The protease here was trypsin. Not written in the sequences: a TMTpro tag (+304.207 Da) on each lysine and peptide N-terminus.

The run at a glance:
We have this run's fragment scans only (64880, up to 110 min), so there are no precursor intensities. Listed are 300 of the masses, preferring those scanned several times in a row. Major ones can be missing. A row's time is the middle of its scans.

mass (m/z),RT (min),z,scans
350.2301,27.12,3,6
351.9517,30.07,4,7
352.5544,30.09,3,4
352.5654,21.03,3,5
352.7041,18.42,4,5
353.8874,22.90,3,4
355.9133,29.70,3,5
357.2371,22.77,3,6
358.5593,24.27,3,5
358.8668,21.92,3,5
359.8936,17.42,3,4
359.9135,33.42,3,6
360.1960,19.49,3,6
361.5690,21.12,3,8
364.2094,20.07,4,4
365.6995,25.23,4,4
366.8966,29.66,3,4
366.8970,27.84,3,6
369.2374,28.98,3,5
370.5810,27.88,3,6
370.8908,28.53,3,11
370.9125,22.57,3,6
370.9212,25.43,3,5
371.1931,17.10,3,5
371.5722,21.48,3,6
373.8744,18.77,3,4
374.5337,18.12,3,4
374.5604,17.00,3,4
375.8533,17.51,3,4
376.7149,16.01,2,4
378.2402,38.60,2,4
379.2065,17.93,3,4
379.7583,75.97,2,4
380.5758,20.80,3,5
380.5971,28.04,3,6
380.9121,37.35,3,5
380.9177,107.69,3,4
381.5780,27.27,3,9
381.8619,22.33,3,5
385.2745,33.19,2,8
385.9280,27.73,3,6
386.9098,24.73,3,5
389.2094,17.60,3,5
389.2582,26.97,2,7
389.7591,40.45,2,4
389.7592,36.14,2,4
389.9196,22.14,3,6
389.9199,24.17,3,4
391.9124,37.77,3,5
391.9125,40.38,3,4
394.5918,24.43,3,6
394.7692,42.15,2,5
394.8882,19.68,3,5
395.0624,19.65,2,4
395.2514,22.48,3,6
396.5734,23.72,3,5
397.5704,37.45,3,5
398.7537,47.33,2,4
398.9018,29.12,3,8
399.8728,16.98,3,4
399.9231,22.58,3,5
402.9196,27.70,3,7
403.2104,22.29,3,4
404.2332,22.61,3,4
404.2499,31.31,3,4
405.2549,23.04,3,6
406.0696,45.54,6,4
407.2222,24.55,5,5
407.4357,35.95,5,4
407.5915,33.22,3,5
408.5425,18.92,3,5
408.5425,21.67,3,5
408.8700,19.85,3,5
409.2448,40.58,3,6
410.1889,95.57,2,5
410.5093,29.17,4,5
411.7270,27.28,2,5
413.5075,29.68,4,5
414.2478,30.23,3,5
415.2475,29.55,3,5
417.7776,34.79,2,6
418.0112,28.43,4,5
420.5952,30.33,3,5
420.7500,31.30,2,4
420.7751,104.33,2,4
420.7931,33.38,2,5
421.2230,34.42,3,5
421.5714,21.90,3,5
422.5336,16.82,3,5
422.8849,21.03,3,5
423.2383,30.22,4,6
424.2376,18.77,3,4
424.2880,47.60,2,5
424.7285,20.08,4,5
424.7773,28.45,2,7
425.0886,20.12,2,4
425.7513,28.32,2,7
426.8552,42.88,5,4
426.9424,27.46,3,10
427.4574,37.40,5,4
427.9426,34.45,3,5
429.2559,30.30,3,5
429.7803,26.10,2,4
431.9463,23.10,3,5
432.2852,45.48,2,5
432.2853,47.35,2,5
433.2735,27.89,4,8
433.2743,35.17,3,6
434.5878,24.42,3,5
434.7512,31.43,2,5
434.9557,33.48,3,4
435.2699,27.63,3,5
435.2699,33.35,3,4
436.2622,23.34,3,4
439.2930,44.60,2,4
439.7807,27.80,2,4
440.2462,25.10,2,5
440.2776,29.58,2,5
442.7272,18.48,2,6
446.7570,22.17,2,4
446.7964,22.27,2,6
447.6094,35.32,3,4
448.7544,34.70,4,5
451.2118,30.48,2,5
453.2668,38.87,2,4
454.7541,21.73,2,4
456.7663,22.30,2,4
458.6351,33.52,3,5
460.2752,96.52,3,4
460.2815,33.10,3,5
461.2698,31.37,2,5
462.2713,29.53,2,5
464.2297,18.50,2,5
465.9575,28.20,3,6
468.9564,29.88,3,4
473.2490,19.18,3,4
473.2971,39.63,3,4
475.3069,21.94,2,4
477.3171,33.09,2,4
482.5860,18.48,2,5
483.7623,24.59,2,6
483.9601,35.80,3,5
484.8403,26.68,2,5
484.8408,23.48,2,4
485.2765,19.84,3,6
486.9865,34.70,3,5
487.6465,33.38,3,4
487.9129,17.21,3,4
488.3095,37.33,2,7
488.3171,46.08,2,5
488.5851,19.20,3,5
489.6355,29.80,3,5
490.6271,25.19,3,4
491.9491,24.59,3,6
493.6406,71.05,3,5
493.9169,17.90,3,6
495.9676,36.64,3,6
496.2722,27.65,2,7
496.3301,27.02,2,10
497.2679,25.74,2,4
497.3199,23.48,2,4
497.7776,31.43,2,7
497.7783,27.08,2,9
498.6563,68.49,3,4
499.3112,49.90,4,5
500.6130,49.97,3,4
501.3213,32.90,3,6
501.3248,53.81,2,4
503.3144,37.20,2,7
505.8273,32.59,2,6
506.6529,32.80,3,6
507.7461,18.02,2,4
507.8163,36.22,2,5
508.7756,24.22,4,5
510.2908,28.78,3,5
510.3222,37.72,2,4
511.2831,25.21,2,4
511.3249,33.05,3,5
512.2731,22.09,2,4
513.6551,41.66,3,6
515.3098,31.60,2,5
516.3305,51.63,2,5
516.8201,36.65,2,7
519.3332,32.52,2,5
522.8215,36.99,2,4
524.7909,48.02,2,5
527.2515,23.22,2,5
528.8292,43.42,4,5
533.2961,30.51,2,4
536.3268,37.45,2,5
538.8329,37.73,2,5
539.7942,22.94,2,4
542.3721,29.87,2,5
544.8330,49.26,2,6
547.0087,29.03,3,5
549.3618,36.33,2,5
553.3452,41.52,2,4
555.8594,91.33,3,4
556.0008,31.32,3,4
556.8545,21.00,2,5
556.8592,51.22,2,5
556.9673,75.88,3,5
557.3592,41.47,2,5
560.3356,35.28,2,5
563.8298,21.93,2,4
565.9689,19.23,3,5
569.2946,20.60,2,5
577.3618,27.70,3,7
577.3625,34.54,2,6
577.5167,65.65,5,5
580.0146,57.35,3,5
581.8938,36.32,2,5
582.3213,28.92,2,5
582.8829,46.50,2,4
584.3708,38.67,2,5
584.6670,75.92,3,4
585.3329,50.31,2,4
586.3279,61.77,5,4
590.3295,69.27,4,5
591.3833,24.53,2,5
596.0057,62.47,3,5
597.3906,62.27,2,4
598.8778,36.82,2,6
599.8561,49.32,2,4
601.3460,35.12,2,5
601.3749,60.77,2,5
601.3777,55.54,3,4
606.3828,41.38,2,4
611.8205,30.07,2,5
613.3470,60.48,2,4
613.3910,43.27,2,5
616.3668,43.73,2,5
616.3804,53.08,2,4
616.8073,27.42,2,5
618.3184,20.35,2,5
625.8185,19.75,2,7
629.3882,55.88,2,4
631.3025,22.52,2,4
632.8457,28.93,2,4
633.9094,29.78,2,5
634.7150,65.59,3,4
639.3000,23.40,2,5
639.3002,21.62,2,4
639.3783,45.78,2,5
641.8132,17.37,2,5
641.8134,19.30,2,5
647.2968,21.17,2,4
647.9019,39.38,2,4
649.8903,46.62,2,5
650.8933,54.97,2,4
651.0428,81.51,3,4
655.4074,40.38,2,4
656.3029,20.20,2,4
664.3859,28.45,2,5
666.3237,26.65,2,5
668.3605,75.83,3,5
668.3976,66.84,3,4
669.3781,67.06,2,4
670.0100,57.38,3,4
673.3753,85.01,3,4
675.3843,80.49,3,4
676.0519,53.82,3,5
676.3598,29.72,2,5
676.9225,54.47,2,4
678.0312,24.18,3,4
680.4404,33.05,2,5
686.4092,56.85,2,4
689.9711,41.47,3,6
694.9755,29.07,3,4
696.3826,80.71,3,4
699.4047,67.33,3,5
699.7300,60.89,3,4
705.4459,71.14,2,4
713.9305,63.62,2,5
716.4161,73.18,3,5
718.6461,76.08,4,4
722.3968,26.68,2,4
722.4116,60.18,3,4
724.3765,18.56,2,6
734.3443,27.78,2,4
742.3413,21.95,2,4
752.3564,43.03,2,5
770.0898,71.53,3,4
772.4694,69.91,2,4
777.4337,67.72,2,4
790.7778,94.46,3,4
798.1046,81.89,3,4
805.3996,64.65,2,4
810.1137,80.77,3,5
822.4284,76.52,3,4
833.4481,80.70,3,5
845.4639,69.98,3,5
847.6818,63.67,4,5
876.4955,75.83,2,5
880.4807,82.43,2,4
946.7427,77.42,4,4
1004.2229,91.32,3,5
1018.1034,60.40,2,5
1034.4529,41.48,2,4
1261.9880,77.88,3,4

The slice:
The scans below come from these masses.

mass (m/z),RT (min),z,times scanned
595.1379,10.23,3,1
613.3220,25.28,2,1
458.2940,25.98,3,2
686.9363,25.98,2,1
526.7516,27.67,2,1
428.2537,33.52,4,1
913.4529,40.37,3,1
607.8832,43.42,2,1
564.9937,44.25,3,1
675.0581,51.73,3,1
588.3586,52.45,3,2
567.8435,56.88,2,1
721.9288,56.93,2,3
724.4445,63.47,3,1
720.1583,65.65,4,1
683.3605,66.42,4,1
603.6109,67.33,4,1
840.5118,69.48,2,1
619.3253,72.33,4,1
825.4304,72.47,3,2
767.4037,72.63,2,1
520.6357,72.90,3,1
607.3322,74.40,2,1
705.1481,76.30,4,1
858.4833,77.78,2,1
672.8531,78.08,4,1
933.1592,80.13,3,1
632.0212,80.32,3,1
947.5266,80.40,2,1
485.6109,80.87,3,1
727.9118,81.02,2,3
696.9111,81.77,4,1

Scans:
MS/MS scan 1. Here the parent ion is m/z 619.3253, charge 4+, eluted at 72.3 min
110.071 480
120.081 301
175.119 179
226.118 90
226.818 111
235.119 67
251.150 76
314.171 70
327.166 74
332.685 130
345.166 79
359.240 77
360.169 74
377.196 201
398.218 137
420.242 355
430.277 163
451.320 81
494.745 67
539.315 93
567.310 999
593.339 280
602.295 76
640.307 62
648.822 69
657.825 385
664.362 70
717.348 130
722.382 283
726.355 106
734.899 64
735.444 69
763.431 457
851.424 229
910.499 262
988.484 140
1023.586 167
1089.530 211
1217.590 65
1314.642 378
First choice: DFPVFLHPQTHEEYALAR
Confidence: 99%
Fragment matches:
Imm-H	110.071
Imm-F	120.081
y1	175.119
internal-PQ	226.118
internal-HP	235.119
internal-LH	251.150
internal-PQT	327.166
y3	359.240
internal-FLH	398.218
b1	420.242
y4	430.277
y8++	494.745
a2	539.315
b2	567.310
y5	593.339
y11-H2O++	648.822
y11++	657.825
b3	664.362
y12-H2O++	717.348
y6	722.382
y12++	726.355
b10-H2O++	734.899
b4	763.431
y7	851.424
b5	910.499
y8	988.484
b6	1023.586
y9	1089.530
y10	1217.590
y11	1314.642

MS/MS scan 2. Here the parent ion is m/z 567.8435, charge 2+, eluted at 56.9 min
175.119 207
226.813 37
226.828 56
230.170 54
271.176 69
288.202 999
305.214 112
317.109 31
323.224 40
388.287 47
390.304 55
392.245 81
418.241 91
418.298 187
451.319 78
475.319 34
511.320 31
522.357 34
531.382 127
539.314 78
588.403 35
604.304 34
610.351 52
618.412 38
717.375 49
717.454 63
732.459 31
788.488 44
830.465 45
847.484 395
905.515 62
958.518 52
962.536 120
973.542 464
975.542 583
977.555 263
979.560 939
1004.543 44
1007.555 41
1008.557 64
First choice: LISNDLR
Confidence: 99%
Fragment matches:
y1	175.119
y2-NH3	271.176
y2	288.202
tag ion	305.214
internal-SND	317.109
a1	390.304
b1	418.298
b2	531.382
y5	604.304
b3	618.412
b4	732.459
b5	847.484

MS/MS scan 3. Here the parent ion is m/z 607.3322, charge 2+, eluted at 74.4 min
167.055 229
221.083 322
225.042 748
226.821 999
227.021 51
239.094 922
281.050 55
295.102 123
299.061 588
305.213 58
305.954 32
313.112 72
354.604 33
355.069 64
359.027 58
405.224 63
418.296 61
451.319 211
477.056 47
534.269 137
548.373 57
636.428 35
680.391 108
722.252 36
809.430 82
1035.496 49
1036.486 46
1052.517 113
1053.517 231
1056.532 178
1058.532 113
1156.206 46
First choice: IFDEMVR
Confidence: 30%
Fragment matches:
tag ion	305.213
y3	405.224
b1	418.296
y4	534.269
b3	680.391
b4	809.430

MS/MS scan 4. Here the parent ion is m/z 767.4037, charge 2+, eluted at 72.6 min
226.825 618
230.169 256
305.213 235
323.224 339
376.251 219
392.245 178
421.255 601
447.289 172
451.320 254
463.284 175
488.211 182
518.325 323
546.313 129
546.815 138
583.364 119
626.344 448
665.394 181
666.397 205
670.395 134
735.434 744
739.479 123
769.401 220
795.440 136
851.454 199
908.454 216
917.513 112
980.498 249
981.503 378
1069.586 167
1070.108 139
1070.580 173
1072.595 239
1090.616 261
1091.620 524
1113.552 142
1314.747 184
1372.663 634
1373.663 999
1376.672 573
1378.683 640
First choice: SAYPQFDFVR
Confidence: 99%
Fragment matches:
tag ion	305.213
b1	392.245
y3	421.255
b2	463.284
internal-PQFD	488.211
b3	626.344
b5	851.454
y7	908.454
b6-H2O	980.498
b6-NH3	981.503
b7	1113.552

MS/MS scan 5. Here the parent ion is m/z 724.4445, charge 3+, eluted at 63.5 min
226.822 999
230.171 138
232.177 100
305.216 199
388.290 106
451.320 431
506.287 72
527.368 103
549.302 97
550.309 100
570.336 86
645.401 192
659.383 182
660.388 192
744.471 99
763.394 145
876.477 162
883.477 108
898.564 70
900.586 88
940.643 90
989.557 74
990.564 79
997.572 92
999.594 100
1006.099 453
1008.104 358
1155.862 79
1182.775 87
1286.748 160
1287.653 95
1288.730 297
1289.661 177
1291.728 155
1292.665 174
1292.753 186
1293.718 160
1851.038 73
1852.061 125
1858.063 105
First choice: NSQELIELGKK
Confidence: 99%
Fragment matches:
tag ion	305.216
y1	451.320
b2	506.287
y4++	527.368
b4	763.394
b5	876.477
y3	940.643
b6	989.557
b6 isotope	990.564
y5	1182.775

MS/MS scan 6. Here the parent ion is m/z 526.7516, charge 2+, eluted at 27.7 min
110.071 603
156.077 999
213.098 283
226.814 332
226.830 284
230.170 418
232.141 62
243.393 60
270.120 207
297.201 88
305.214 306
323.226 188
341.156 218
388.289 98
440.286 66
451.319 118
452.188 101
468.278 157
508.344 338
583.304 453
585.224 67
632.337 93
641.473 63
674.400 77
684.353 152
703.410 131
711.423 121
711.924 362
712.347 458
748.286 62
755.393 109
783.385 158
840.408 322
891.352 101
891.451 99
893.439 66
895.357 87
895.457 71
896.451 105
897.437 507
First choice: YDEAGGH
Confidence: 99%
Fragment matches:
Imm-H	110.071
y1	156.077
y2	213.098
y3	270.120
tag ion	305.214
y4	341.156
a1	440.286
y5-H2O	452.188
b1	468.278
b2	583.304
y6	585.224
a3	684.353
b3	712.347
a4	755.393
b4	783.385
b5	840.408

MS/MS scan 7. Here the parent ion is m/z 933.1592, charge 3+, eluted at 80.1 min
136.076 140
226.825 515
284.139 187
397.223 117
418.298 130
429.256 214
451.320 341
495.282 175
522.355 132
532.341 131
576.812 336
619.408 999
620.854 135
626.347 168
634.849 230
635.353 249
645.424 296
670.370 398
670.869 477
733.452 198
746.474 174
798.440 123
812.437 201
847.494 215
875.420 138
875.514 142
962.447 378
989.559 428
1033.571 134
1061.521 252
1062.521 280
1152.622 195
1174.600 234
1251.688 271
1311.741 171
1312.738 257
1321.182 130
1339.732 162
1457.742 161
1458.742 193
First choice: RYVPVEGYAPWLVSGNASELER via the M+1 peak
Confidence: 90%
Fragment matches:
Imm-Y	136.076
internal-PWL	397.223
b8++	634.849
b8++ isotope	635.353
b9++	670.370
b9++ isotope	670.869
y8	875.420
y9	962.447
y10	1061.521
y10 isotope	1062.521
y11	1174.600
a9	1311.741
a9 isotope	1312.738
b9	1339.732
y13	1457.742
y13 isotope	1458.742

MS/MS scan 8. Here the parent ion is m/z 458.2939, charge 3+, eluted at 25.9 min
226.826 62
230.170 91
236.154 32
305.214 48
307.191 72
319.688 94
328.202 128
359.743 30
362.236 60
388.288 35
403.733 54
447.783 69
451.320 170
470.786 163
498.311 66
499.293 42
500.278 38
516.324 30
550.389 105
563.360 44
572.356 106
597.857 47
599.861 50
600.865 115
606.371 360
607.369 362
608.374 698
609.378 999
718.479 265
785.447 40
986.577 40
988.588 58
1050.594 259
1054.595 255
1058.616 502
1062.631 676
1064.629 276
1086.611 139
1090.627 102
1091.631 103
First choice: GHRPAVK
Confidence: 90%
Fragment matches:
tag ion	305.214
b3-NH3++	319.688
b3++	328.202
y4++	359.743
b1	362.236
b5-NH3++	403.733
y1	451.320
b2	499.293
y2	550.389
y4	718.479

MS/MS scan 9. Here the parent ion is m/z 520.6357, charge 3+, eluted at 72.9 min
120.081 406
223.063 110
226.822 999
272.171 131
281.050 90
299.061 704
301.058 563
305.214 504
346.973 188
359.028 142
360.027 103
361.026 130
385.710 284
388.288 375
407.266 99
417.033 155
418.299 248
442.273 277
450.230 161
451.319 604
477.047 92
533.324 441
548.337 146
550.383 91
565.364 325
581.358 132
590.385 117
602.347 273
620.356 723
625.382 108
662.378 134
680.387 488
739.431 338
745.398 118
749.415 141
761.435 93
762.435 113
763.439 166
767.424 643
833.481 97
First choice: IDSFIDNK
Confidence: 99%
Fragment matches:
Imm-F	120.081
tag ion	305.214
b1	418.299
y1	451.319
b2	533.324
y2-NH3	548.337
y2	565.364
b3-H2O	602.347
b3	620.356
y3-H2O	662.378
y3	680.387
a4	739.431
b4-H2O	749.415
b4	767.424

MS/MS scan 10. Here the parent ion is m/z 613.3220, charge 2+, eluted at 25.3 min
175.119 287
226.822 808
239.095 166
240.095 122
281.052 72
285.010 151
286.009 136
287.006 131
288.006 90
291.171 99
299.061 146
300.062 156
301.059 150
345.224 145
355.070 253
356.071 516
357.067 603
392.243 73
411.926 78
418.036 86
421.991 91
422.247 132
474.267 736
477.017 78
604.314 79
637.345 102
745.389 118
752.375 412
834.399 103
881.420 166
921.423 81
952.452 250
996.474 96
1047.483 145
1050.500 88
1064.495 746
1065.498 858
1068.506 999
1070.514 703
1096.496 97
First choice: SGSTDQ[Deamidated]AVR
Confidence: 99%
Fragment matches:
y1	175.119
y3	345.224
b1	392.243
y4	474.267
prec-H2O++	604.314
b4	637.345
b5	752.375
y8	834.399
b6	881.420
b7	952.452

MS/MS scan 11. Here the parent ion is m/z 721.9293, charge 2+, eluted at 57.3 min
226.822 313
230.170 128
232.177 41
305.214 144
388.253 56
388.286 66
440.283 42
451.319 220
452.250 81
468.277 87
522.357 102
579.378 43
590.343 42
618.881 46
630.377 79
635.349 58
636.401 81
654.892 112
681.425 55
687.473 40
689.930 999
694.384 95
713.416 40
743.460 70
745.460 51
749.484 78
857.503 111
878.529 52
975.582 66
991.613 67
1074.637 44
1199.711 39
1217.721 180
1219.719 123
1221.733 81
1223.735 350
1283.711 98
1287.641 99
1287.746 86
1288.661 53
First choice: M[Oxidation]LELNAK
Confidence: 99%
Fragment matches:
tag ion	305.214
y1	451.319
b1	452.250
y2	522.357
b3-CH4SO	630.377
y3	636.401
prec-CH4SO++	689.930
b3	694.384
prec-NH3++	713.416
b4-CH4SO	743.460
y4	749.484
b5-CH4SO	857.503
y5	878.529
y6	991.613

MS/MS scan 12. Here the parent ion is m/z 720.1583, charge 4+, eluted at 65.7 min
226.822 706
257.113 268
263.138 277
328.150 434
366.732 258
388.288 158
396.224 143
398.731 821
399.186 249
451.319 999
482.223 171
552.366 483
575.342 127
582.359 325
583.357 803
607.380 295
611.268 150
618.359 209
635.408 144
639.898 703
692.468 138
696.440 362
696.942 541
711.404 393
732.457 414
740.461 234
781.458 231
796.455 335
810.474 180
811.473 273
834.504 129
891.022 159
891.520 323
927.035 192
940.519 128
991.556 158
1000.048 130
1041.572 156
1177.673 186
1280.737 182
First choice: EGKLEILSTSNAETPM[Oxidation]TK
Confidence: 90%
Fragment matches:
internal-ETP	328.150
y4-CH4SO++	366.732
y4++	398.731
internal-AETP	399.186
y1	451.319
y2	552.366
b5++	583.357
y3-CH4SO	635.408
b6++	639.898
b7++	696.440
b7++ isotope	696.942
y4-CH4SO	732.457
y4	796.455
b11++	891.022
b11++ isotope	891.520
b14++	1041.572

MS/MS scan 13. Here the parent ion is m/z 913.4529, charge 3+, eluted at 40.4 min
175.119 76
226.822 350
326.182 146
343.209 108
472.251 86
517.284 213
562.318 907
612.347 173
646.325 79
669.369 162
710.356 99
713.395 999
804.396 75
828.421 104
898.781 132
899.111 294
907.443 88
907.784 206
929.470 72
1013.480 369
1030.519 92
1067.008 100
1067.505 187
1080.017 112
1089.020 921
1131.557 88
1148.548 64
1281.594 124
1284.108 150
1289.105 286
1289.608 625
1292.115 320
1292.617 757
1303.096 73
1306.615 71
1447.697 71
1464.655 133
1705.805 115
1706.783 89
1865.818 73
First choice: AADIRSDEEQTSTTTDTPATPAR
Confidence: 99%
Fragment matches:
y1	175.119
y3-NH3	326.182
y3	343.209
internal-DIRS	472.251
b7++	517.284
b3	562.318
y6	612.347
b9++	646.325
b10++	710.356
y7	713.395
b12++	804.396
y8	828.421
prec-H2O+++	907.443
prec-NH3+++	907.784
y9	929.470
b16++	1013.480
y10	1030.519
y20-H2O++	1080.017
y20++	1089.020
y11	1131.557
y14	1447.697

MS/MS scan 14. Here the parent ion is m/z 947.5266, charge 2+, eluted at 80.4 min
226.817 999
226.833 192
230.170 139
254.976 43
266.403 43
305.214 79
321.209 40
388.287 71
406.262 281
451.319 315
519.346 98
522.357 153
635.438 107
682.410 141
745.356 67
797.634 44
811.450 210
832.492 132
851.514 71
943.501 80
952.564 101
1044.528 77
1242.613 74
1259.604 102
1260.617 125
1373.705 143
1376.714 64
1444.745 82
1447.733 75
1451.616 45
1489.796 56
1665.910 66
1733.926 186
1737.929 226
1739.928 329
First choice: TIYEMTSELAK
Confidence: 99%
Fragment matches:
tag ion	305.214
b1	406.262
y1	451.319
b2	519.346
y2	522.357
y3	635.438
b3	682.410
b4	811.450
y5	851.514
y6	952.564
b8	1259.604
b8 isotope	1260.617

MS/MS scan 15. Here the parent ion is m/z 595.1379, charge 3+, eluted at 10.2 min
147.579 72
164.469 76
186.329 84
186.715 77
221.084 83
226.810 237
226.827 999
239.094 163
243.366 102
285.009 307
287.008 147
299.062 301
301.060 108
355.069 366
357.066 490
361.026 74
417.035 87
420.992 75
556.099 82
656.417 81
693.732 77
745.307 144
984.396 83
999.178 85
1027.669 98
First choice: not identified

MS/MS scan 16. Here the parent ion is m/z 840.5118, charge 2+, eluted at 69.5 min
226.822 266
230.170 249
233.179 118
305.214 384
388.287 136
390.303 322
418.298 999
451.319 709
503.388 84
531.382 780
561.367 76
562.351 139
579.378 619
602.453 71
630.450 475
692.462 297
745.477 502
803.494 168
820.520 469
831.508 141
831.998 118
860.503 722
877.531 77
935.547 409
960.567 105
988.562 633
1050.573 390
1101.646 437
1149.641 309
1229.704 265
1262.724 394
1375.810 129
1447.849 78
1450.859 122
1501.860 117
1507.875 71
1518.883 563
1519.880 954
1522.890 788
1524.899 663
First choice: LLVDDQIQK
Confidence: 99%
Fragment matches:
tag ion	305.214
a1	390.303
b1	418.298
y1	451.319
a2	503.388
b2	531.382
y2-H2O	561.367
y2-NH3	562.351
y2	579.378
a3	602.453
b3	630.450
y3	692.462
b4	745.477
y4-NH3	803.494
y4	820.520
prec-H2O++	831.508
prec-NH3++	831.998
b5	860.503
y5	935.547
a6	960.567
b6	988.562
y6	1050.573
b7	1101.646
y7	1149.641
b8	1229.704
y8	1262.724

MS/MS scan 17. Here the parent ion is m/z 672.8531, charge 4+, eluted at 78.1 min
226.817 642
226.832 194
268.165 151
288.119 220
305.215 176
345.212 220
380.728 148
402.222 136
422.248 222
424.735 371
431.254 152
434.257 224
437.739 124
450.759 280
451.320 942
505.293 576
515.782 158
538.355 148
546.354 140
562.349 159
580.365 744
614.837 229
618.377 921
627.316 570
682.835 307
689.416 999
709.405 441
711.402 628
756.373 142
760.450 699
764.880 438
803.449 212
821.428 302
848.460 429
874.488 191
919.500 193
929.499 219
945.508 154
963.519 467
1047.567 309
First choice: EALAATGELFQGYNAHMEK
Confidence: 99%
Fragment matches:
internal-TGE	288.119
tag ion	305.215
y4++	424.735
b1	434.257
y1	451.320
b2	505.293
y2-H2O	562.349
y2	580.365
b3	618.377
y8++	627.316
y9-NH3++	682.835
b4	689.416
y3	711.402
y10-NH3++	756.373
b5	760.450
y10++	764.880
y11++	821.428
y4	848.460
y5	919.500
b8	1047.567

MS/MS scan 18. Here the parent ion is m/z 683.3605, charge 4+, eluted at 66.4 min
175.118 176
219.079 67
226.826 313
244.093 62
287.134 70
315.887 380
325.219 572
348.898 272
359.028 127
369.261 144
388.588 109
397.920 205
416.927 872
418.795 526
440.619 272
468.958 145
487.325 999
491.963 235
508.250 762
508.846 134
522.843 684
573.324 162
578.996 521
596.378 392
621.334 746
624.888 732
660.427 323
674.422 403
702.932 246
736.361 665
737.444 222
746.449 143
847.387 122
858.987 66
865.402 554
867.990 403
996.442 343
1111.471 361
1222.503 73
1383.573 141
First choice: KVHAFGVGSQDMEDIGFER
Confidence: 99%
Fragment matches:
y1	175.118
internal-QD	244.093
y2-NH3	287.134
b3+++	325.219
b4+++	348.898
b1++	369.261
b5+++	397.920
b6+++	416.927
b2++	418.795
b8+++	468.958
b3++	487.325
y4	508.250
b4++	522.843
b11+++	578.996
b5++	596.378
y5	621.334
b6++	624.888
b7++	674.422
b8++	702.932
y6	736.361
b9-H2O++	737.444
b9++	746.449
y7-H2O	847.387
b11-H2O++	858.987
y7	865.402
b11++	867.990
y8	996.442
y9	1111.471
y10-NH3	1222.503
y12	1383.573

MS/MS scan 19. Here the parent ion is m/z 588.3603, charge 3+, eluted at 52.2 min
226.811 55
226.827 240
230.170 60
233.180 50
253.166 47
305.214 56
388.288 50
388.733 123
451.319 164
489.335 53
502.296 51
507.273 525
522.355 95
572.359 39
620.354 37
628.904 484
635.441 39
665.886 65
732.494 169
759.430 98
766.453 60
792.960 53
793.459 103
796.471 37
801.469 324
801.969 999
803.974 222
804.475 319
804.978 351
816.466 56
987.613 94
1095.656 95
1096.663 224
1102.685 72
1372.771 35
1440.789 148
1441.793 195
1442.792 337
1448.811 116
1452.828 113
First choice: SDLRPSAPLAK
Confidence: 99%
Fragment matches:
y2-NH3++	253.166
tag ion	305.214
b4++	388.733
y1	451.319
b2	507.273
y2	522.355
y8++	572.359
b3	620.354
y9++	628.904
y3	635.441
y4	732.494
b4-NH3	759.430
y7	987.613

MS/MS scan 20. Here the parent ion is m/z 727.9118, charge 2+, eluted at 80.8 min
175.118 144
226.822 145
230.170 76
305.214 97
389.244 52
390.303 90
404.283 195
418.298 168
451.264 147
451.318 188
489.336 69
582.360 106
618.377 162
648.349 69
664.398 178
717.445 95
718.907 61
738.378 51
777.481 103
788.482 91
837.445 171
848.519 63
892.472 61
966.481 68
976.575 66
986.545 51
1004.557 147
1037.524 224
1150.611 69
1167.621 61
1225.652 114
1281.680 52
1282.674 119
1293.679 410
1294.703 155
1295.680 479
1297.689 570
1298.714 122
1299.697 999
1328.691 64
First choice: LAEVASEYLR
Confidence: 99%
Fragment matches:
y1	175.118
tag ion	305.214
a1	390.303
b1	418.298
y3	451.264
b2	489.336
b3	618.377
b4	717.445
prec-H2O++	718.907
y6	738.378
b5	788.482
y7	837.445
y8	966.481
b7-H2O	986.545
b7	1004.557
y9	1037.524
b8	1167.621
Likely interfering peptide: VPYIAQVM[Oxidation]NDAPAVASTDYMK, 4+, precursor 727.88. Ions: y1 451.318, y2 582.360, b3 664.398, b4 777.481, b5 848.519, b6 976.575

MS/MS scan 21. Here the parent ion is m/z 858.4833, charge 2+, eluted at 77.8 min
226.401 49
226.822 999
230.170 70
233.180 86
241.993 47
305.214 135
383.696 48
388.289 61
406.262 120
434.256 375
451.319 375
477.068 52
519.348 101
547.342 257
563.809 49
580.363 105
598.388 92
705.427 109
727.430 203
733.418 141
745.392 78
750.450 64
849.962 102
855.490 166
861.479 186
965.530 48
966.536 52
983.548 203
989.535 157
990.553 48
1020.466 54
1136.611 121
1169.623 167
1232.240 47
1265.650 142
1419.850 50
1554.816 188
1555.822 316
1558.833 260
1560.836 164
First choice: ELWQQFEK
Confidence: 99%
Fragment matches:
tag ion	305.214
a1	406.262
b1	434.256
y1	451.319
a2	519.348
b2	547.342
y2	580.363
a3	705.427
y3	727.430
b3	733.418
prec-NH3++	849.962
y4	855.490
b4	861.479
y5-H2O	965.530
y5-H2O isotope	966.536
y5	983.548
b5	989.535
b6	1136.611
y6	1169.623
b7	1265.650

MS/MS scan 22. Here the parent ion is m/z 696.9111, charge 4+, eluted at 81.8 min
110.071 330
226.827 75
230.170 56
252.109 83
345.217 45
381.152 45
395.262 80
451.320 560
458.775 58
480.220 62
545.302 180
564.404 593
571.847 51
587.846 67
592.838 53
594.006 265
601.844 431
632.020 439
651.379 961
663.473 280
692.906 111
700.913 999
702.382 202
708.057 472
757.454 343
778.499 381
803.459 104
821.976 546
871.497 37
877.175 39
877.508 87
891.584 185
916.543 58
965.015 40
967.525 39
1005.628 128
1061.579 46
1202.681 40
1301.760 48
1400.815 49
First choice: LRDQGNTIVVIEHNLDVIK
Confidence: 99%
Fragment matches:
Imm-H	110.071
internal-HN	252.109
b3++	345.217
internal-EHN	381.152
y1	451.320
internal-HNLD	480.220
b7++	545.302
y2	564.404
y7++	571.847
b8-H2O++	592.838
b13+++	594.006
b8++	601.844
b14+++	632.020
b9++	651.379
y3	663.473
y9++	692.906
b10++	700.913
b16+++	708.057
b11++	757.454
y4	778.499
b12++	821.976
y5	891.584
y6	1005.628
b16++	1061.579
b8	1202.681
b9	1301.760
b10	1400.815

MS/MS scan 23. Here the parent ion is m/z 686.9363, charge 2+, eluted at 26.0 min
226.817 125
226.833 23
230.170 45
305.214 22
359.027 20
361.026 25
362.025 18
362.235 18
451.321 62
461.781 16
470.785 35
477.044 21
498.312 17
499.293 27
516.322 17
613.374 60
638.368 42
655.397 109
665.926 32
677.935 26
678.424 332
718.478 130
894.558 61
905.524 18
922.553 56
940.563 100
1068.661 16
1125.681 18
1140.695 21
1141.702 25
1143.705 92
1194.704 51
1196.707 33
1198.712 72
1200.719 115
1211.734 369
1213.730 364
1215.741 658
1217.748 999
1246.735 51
The same neutral mass as scan 8, in a different charge state and at about the same time. The peaks in common include that scan's b1, b2, y1 and y4.
First choice: GHRPAVK
Confidence: 90%
Fragment matches:
tag ion	305.214
b1	362.235
y1	451.321
b6++	461.781
b2	499.293
b3-NH3	638.368
b3	655.397
prec-H2O++	677.935
prec-NH3++	678.424
y4	718.478
a6	894.558
b6-NH3	905.524
b6	922.553

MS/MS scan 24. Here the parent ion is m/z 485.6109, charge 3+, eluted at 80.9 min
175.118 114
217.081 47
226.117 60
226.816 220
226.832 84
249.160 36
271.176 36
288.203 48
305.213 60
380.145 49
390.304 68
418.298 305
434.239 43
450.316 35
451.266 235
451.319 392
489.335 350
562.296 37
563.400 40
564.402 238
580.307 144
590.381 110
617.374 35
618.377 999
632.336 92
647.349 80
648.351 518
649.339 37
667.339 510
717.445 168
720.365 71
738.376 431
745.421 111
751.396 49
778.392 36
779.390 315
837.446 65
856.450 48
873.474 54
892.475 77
Same neutral mass as scan 20, in a different charge state and at about the same time. Shared peaks include that scan's b1, b2, b3, b4, y1, y3, y6 and y7.
First choice: LAEVASEYLR
Confidence: 99%
Fragment matches:
y1	175.118
internal-SE	217.081
y2-NH3	271.176
y2	288.203
tag ion	305.213
internal-SEY	380.145
a1	390.304
b1	418.298
y3-NH3	434.239
y3	451.266
b2	489.335
y4-H2O	562.296
y4	580.307
a3	590.381
b3	618.377
y5	667.339
b4	717.445
y6-H2O	720.365
y6	738.376
y7	837.446

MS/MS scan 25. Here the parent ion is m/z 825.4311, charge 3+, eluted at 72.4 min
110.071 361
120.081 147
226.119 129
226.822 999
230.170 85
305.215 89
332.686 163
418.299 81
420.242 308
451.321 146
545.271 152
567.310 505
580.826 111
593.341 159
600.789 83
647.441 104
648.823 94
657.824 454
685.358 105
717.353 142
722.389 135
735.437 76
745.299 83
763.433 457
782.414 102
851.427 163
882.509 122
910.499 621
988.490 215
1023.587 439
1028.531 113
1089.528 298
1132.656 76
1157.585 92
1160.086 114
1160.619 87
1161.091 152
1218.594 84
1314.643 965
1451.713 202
The same neutral mass as scan 1, in a different charge state and at about the same time. The peaks in common include scan 1's b6, y5, y6, y7, y8, y9, y11 and y11++.
First choice: DFPVFLHPQTHEEYALAR
Confidence: 99%
Fragment matches:
Imm-H	110.071
Imm-F	120.081
internal-PQ	226.119
tag ion	305.215
b1	420.242
y9++	545.271
b2	567.310
b7++	580.826
y5	593.341
y10-NH3++	600.789
y11-H2O++	648.823
y11++	657.824
y12-H2O++	717.353
y6	722.389
a4	735.437
b4	763.433
y7	851.427
a5	882.509
b5	910.499
y8	988.490
b6	1023.587
y9	1089.528
y11	1314.643
y12	1451.713

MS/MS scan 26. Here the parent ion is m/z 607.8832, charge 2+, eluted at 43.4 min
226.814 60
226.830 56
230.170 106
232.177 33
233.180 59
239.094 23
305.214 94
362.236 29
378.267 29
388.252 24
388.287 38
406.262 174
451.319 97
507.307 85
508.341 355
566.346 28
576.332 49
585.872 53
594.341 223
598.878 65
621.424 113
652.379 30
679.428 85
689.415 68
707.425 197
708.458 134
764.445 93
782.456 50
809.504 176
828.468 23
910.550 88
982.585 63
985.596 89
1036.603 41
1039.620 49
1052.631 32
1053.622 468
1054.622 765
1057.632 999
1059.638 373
First choice: unknown

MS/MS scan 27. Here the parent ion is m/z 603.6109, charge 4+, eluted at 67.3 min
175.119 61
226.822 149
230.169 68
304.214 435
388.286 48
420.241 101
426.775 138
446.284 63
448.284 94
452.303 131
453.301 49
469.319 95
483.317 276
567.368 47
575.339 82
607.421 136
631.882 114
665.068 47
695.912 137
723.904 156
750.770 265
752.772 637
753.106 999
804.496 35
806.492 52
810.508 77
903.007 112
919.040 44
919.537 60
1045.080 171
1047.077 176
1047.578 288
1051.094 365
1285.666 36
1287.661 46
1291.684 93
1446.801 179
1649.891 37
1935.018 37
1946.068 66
First choice: DKIPAEQWLDKR
Confidence: 99%
Fragment matches:
y1	175.119
y2++	304.214
b1	420.241
b2++	426.775
b3++	483.317
y6++	575.339
y2	607.421
b6++	631.882
b7++	695.912
y9++	723.904
b10++	903.007
y9	1446.801

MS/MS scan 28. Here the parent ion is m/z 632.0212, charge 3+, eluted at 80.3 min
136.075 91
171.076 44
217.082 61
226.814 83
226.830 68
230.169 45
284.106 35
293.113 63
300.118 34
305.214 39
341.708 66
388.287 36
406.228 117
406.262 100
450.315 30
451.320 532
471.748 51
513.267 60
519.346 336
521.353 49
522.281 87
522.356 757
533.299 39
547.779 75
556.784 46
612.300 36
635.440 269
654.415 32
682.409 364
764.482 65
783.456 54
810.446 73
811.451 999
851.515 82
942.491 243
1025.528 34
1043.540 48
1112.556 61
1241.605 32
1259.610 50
The same neutral mass as scan 14, in a different charge state and at about the same time. Recurring here: that scan's b2, b3, b4, b8, y1, y2, y3 and y5.
First choice: TIYEMTSELAK
Confidence: 99%
Fragment matches:
Imm-Y	136.075
internal-SE	217.082
internal-YE	293.113
tag ion	305.214
b1	406.262
y1	451.320
b2	519.346
y2	522.356
y7-H2O++	533.299
y3	635.440
a3	654.415
b3	682.409
y4	764.482
a4	783.456
b4	811.451
y5	851.515
b5	942.491
b6-H2O	1025.528
b6	1043.540
b7-H2O	1112.556
b8-H2O	1241.605
b8	1259.610

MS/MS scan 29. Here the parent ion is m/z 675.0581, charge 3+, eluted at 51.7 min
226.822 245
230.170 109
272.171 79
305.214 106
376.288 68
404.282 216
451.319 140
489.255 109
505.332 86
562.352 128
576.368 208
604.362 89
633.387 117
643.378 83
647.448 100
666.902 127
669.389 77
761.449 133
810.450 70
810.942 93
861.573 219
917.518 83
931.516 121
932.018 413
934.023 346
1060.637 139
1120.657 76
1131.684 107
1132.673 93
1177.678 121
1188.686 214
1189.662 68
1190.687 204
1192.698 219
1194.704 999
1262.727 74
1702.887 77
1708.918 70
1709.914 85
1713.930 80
First choice: VTQQMAGVAEKPR
Confidence: 99%
Fragment matches:
y2	272.171
tag ion	305.214
a1	376.288
b1	404.282
b2	505.332
b3	633.387
prec-NH3+++	669.389
b4	761.449
y12++	810.450
y7	1060.637
y8	1131.684
y9	1262.727

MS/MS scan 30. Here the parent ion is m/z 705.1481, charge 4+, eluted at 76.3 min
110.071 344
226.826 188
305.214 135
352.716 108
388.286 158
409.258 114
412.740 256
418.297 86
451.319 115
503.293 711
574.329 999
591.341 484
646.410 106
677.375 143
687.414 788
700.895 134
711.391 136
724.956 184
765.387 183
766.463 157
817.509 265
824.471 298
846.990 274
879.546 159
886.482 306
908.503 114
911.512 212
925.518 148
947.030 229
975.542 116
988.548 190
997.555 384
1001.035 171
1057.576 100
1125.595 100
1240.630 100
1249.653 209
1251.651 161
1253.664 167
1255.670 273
First choice: TQGLLAQKEDEATHLAGALSR
Confidence: 99%
Fragment matches:
Imm-H	110.071
tag ion	305.214
y8++	412.740
y5	503.293
y6	574.329
b3	591.341
internal-KED	677.375
y7	687.414
prec-NH3++++	700.895
b8++	724.956
b5	817.509
y8	824.471
b10++	846.990
b11++	911.512
y9	925.518
b12++	947.030
b13-H2O++	988.548
b13++	997.555
y16++	1001.035
y17++	1057.576
y11	1125.595
y12	1240.630

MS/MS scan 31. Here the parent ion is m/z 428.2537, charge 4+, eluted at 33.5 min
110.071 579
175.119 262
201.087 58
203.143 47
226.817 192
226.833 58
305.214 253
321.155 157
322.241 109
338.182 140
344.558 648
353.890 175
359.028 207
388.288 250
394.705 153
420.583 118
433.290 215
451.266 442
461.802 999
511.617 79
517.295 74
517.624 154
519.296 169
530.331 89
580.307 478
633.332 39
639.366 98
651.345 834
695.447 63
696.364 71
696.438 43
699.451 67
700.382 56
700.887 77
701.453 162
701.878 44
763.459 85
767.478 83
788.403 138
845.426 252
First choice: QKGHAELYR
Confidence: 99%
Fragment matches:
Imm-H	110.071
y1	175.119
internal-AE	201.087
tag ion	305.214
y2-NH3	321.155
y2	338.182
b4+++	353.890
y6++	394.705
b6+++	420.583
b2++	433.290
y3	451.266
b3++	461.802
b4++	530.331
y4	580.307
y5-H2O	633.332
y8++	639.366
y5	651.345
y6	788.403
y7	845.426

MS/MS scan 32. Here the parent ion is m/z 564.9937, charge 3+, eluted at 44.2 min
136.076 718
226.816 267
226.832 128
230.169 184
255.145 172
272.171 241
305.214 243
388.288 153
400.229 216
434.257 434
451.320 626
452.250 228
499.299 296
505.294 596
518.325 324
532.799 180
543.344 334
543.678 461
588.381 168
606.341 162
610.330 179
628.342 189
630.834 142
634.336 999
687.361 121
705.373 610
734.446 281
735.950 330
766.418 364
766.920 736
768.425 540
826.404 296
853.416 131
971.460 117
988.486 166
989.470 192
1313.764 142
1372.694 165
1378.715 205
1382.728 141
First choice: RVEEWTHK
Confidence: 90%
Fragment matches:
tag ion	305.214
y1	451.320
y2	588.381

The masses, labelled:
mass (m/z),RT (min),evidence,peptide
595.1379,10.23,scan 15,unknown
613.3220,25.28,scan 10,SGSTDQ[Deamidated]AVR
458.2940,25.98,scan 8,GHRPAVK
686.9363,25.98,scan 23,GHRPAVK
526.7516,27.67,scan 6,YDEAGGH
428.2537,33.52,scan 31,QKGHAELYR
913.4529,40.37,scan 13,AADIRSDEEQTSTTTDTPATPAR
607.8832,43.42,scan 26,unknown
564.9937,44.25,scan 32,RVEEWTHK
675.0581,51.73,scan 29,VTQQMAGVAEKPR
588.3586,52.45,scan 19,SDLRPSAPLAK
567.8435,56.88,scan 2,LISNDLR
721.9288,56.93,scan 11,M[Oxidation]LELNAK
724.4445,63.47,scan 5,NSQELIELGKK
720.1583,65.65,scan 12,EGKLEILSTSNAETPM[Oxidation]TK
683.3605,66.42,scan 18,KVHAFGVGSQDMEDIGFER
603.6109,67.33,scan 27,DKIPAEQWLDKR
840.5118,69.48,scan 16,LLVDDQIQK
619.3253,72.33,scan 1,DFPVFLHPQTHEEYALAR
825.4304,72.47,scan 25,DFPVFLHPQTHEEYALAR
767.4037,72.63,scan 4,SAYPQFDFVR
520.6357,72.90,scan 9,IDSFIDNK
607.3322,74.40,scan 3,IFDEMVR (only a guess)
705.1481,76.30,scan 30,TQGLLAQKEDEATHLAGALSR
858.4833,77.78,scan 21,ELWQQFEK
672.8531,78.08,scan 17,EALAATGELFQGYNAHMEK
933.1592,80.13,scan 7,RYVPVEGYAPWLVSGNASELER via the M+1 peak
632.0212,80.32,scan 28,TIYEMTSELAK
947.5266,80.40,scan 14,TIYEMTSELAK
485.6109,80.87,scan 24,LAEVASEYLR
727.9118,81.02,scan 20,LAEVASEYLR
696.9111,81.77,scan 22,LRDQGNTIVVIEHNLDVIK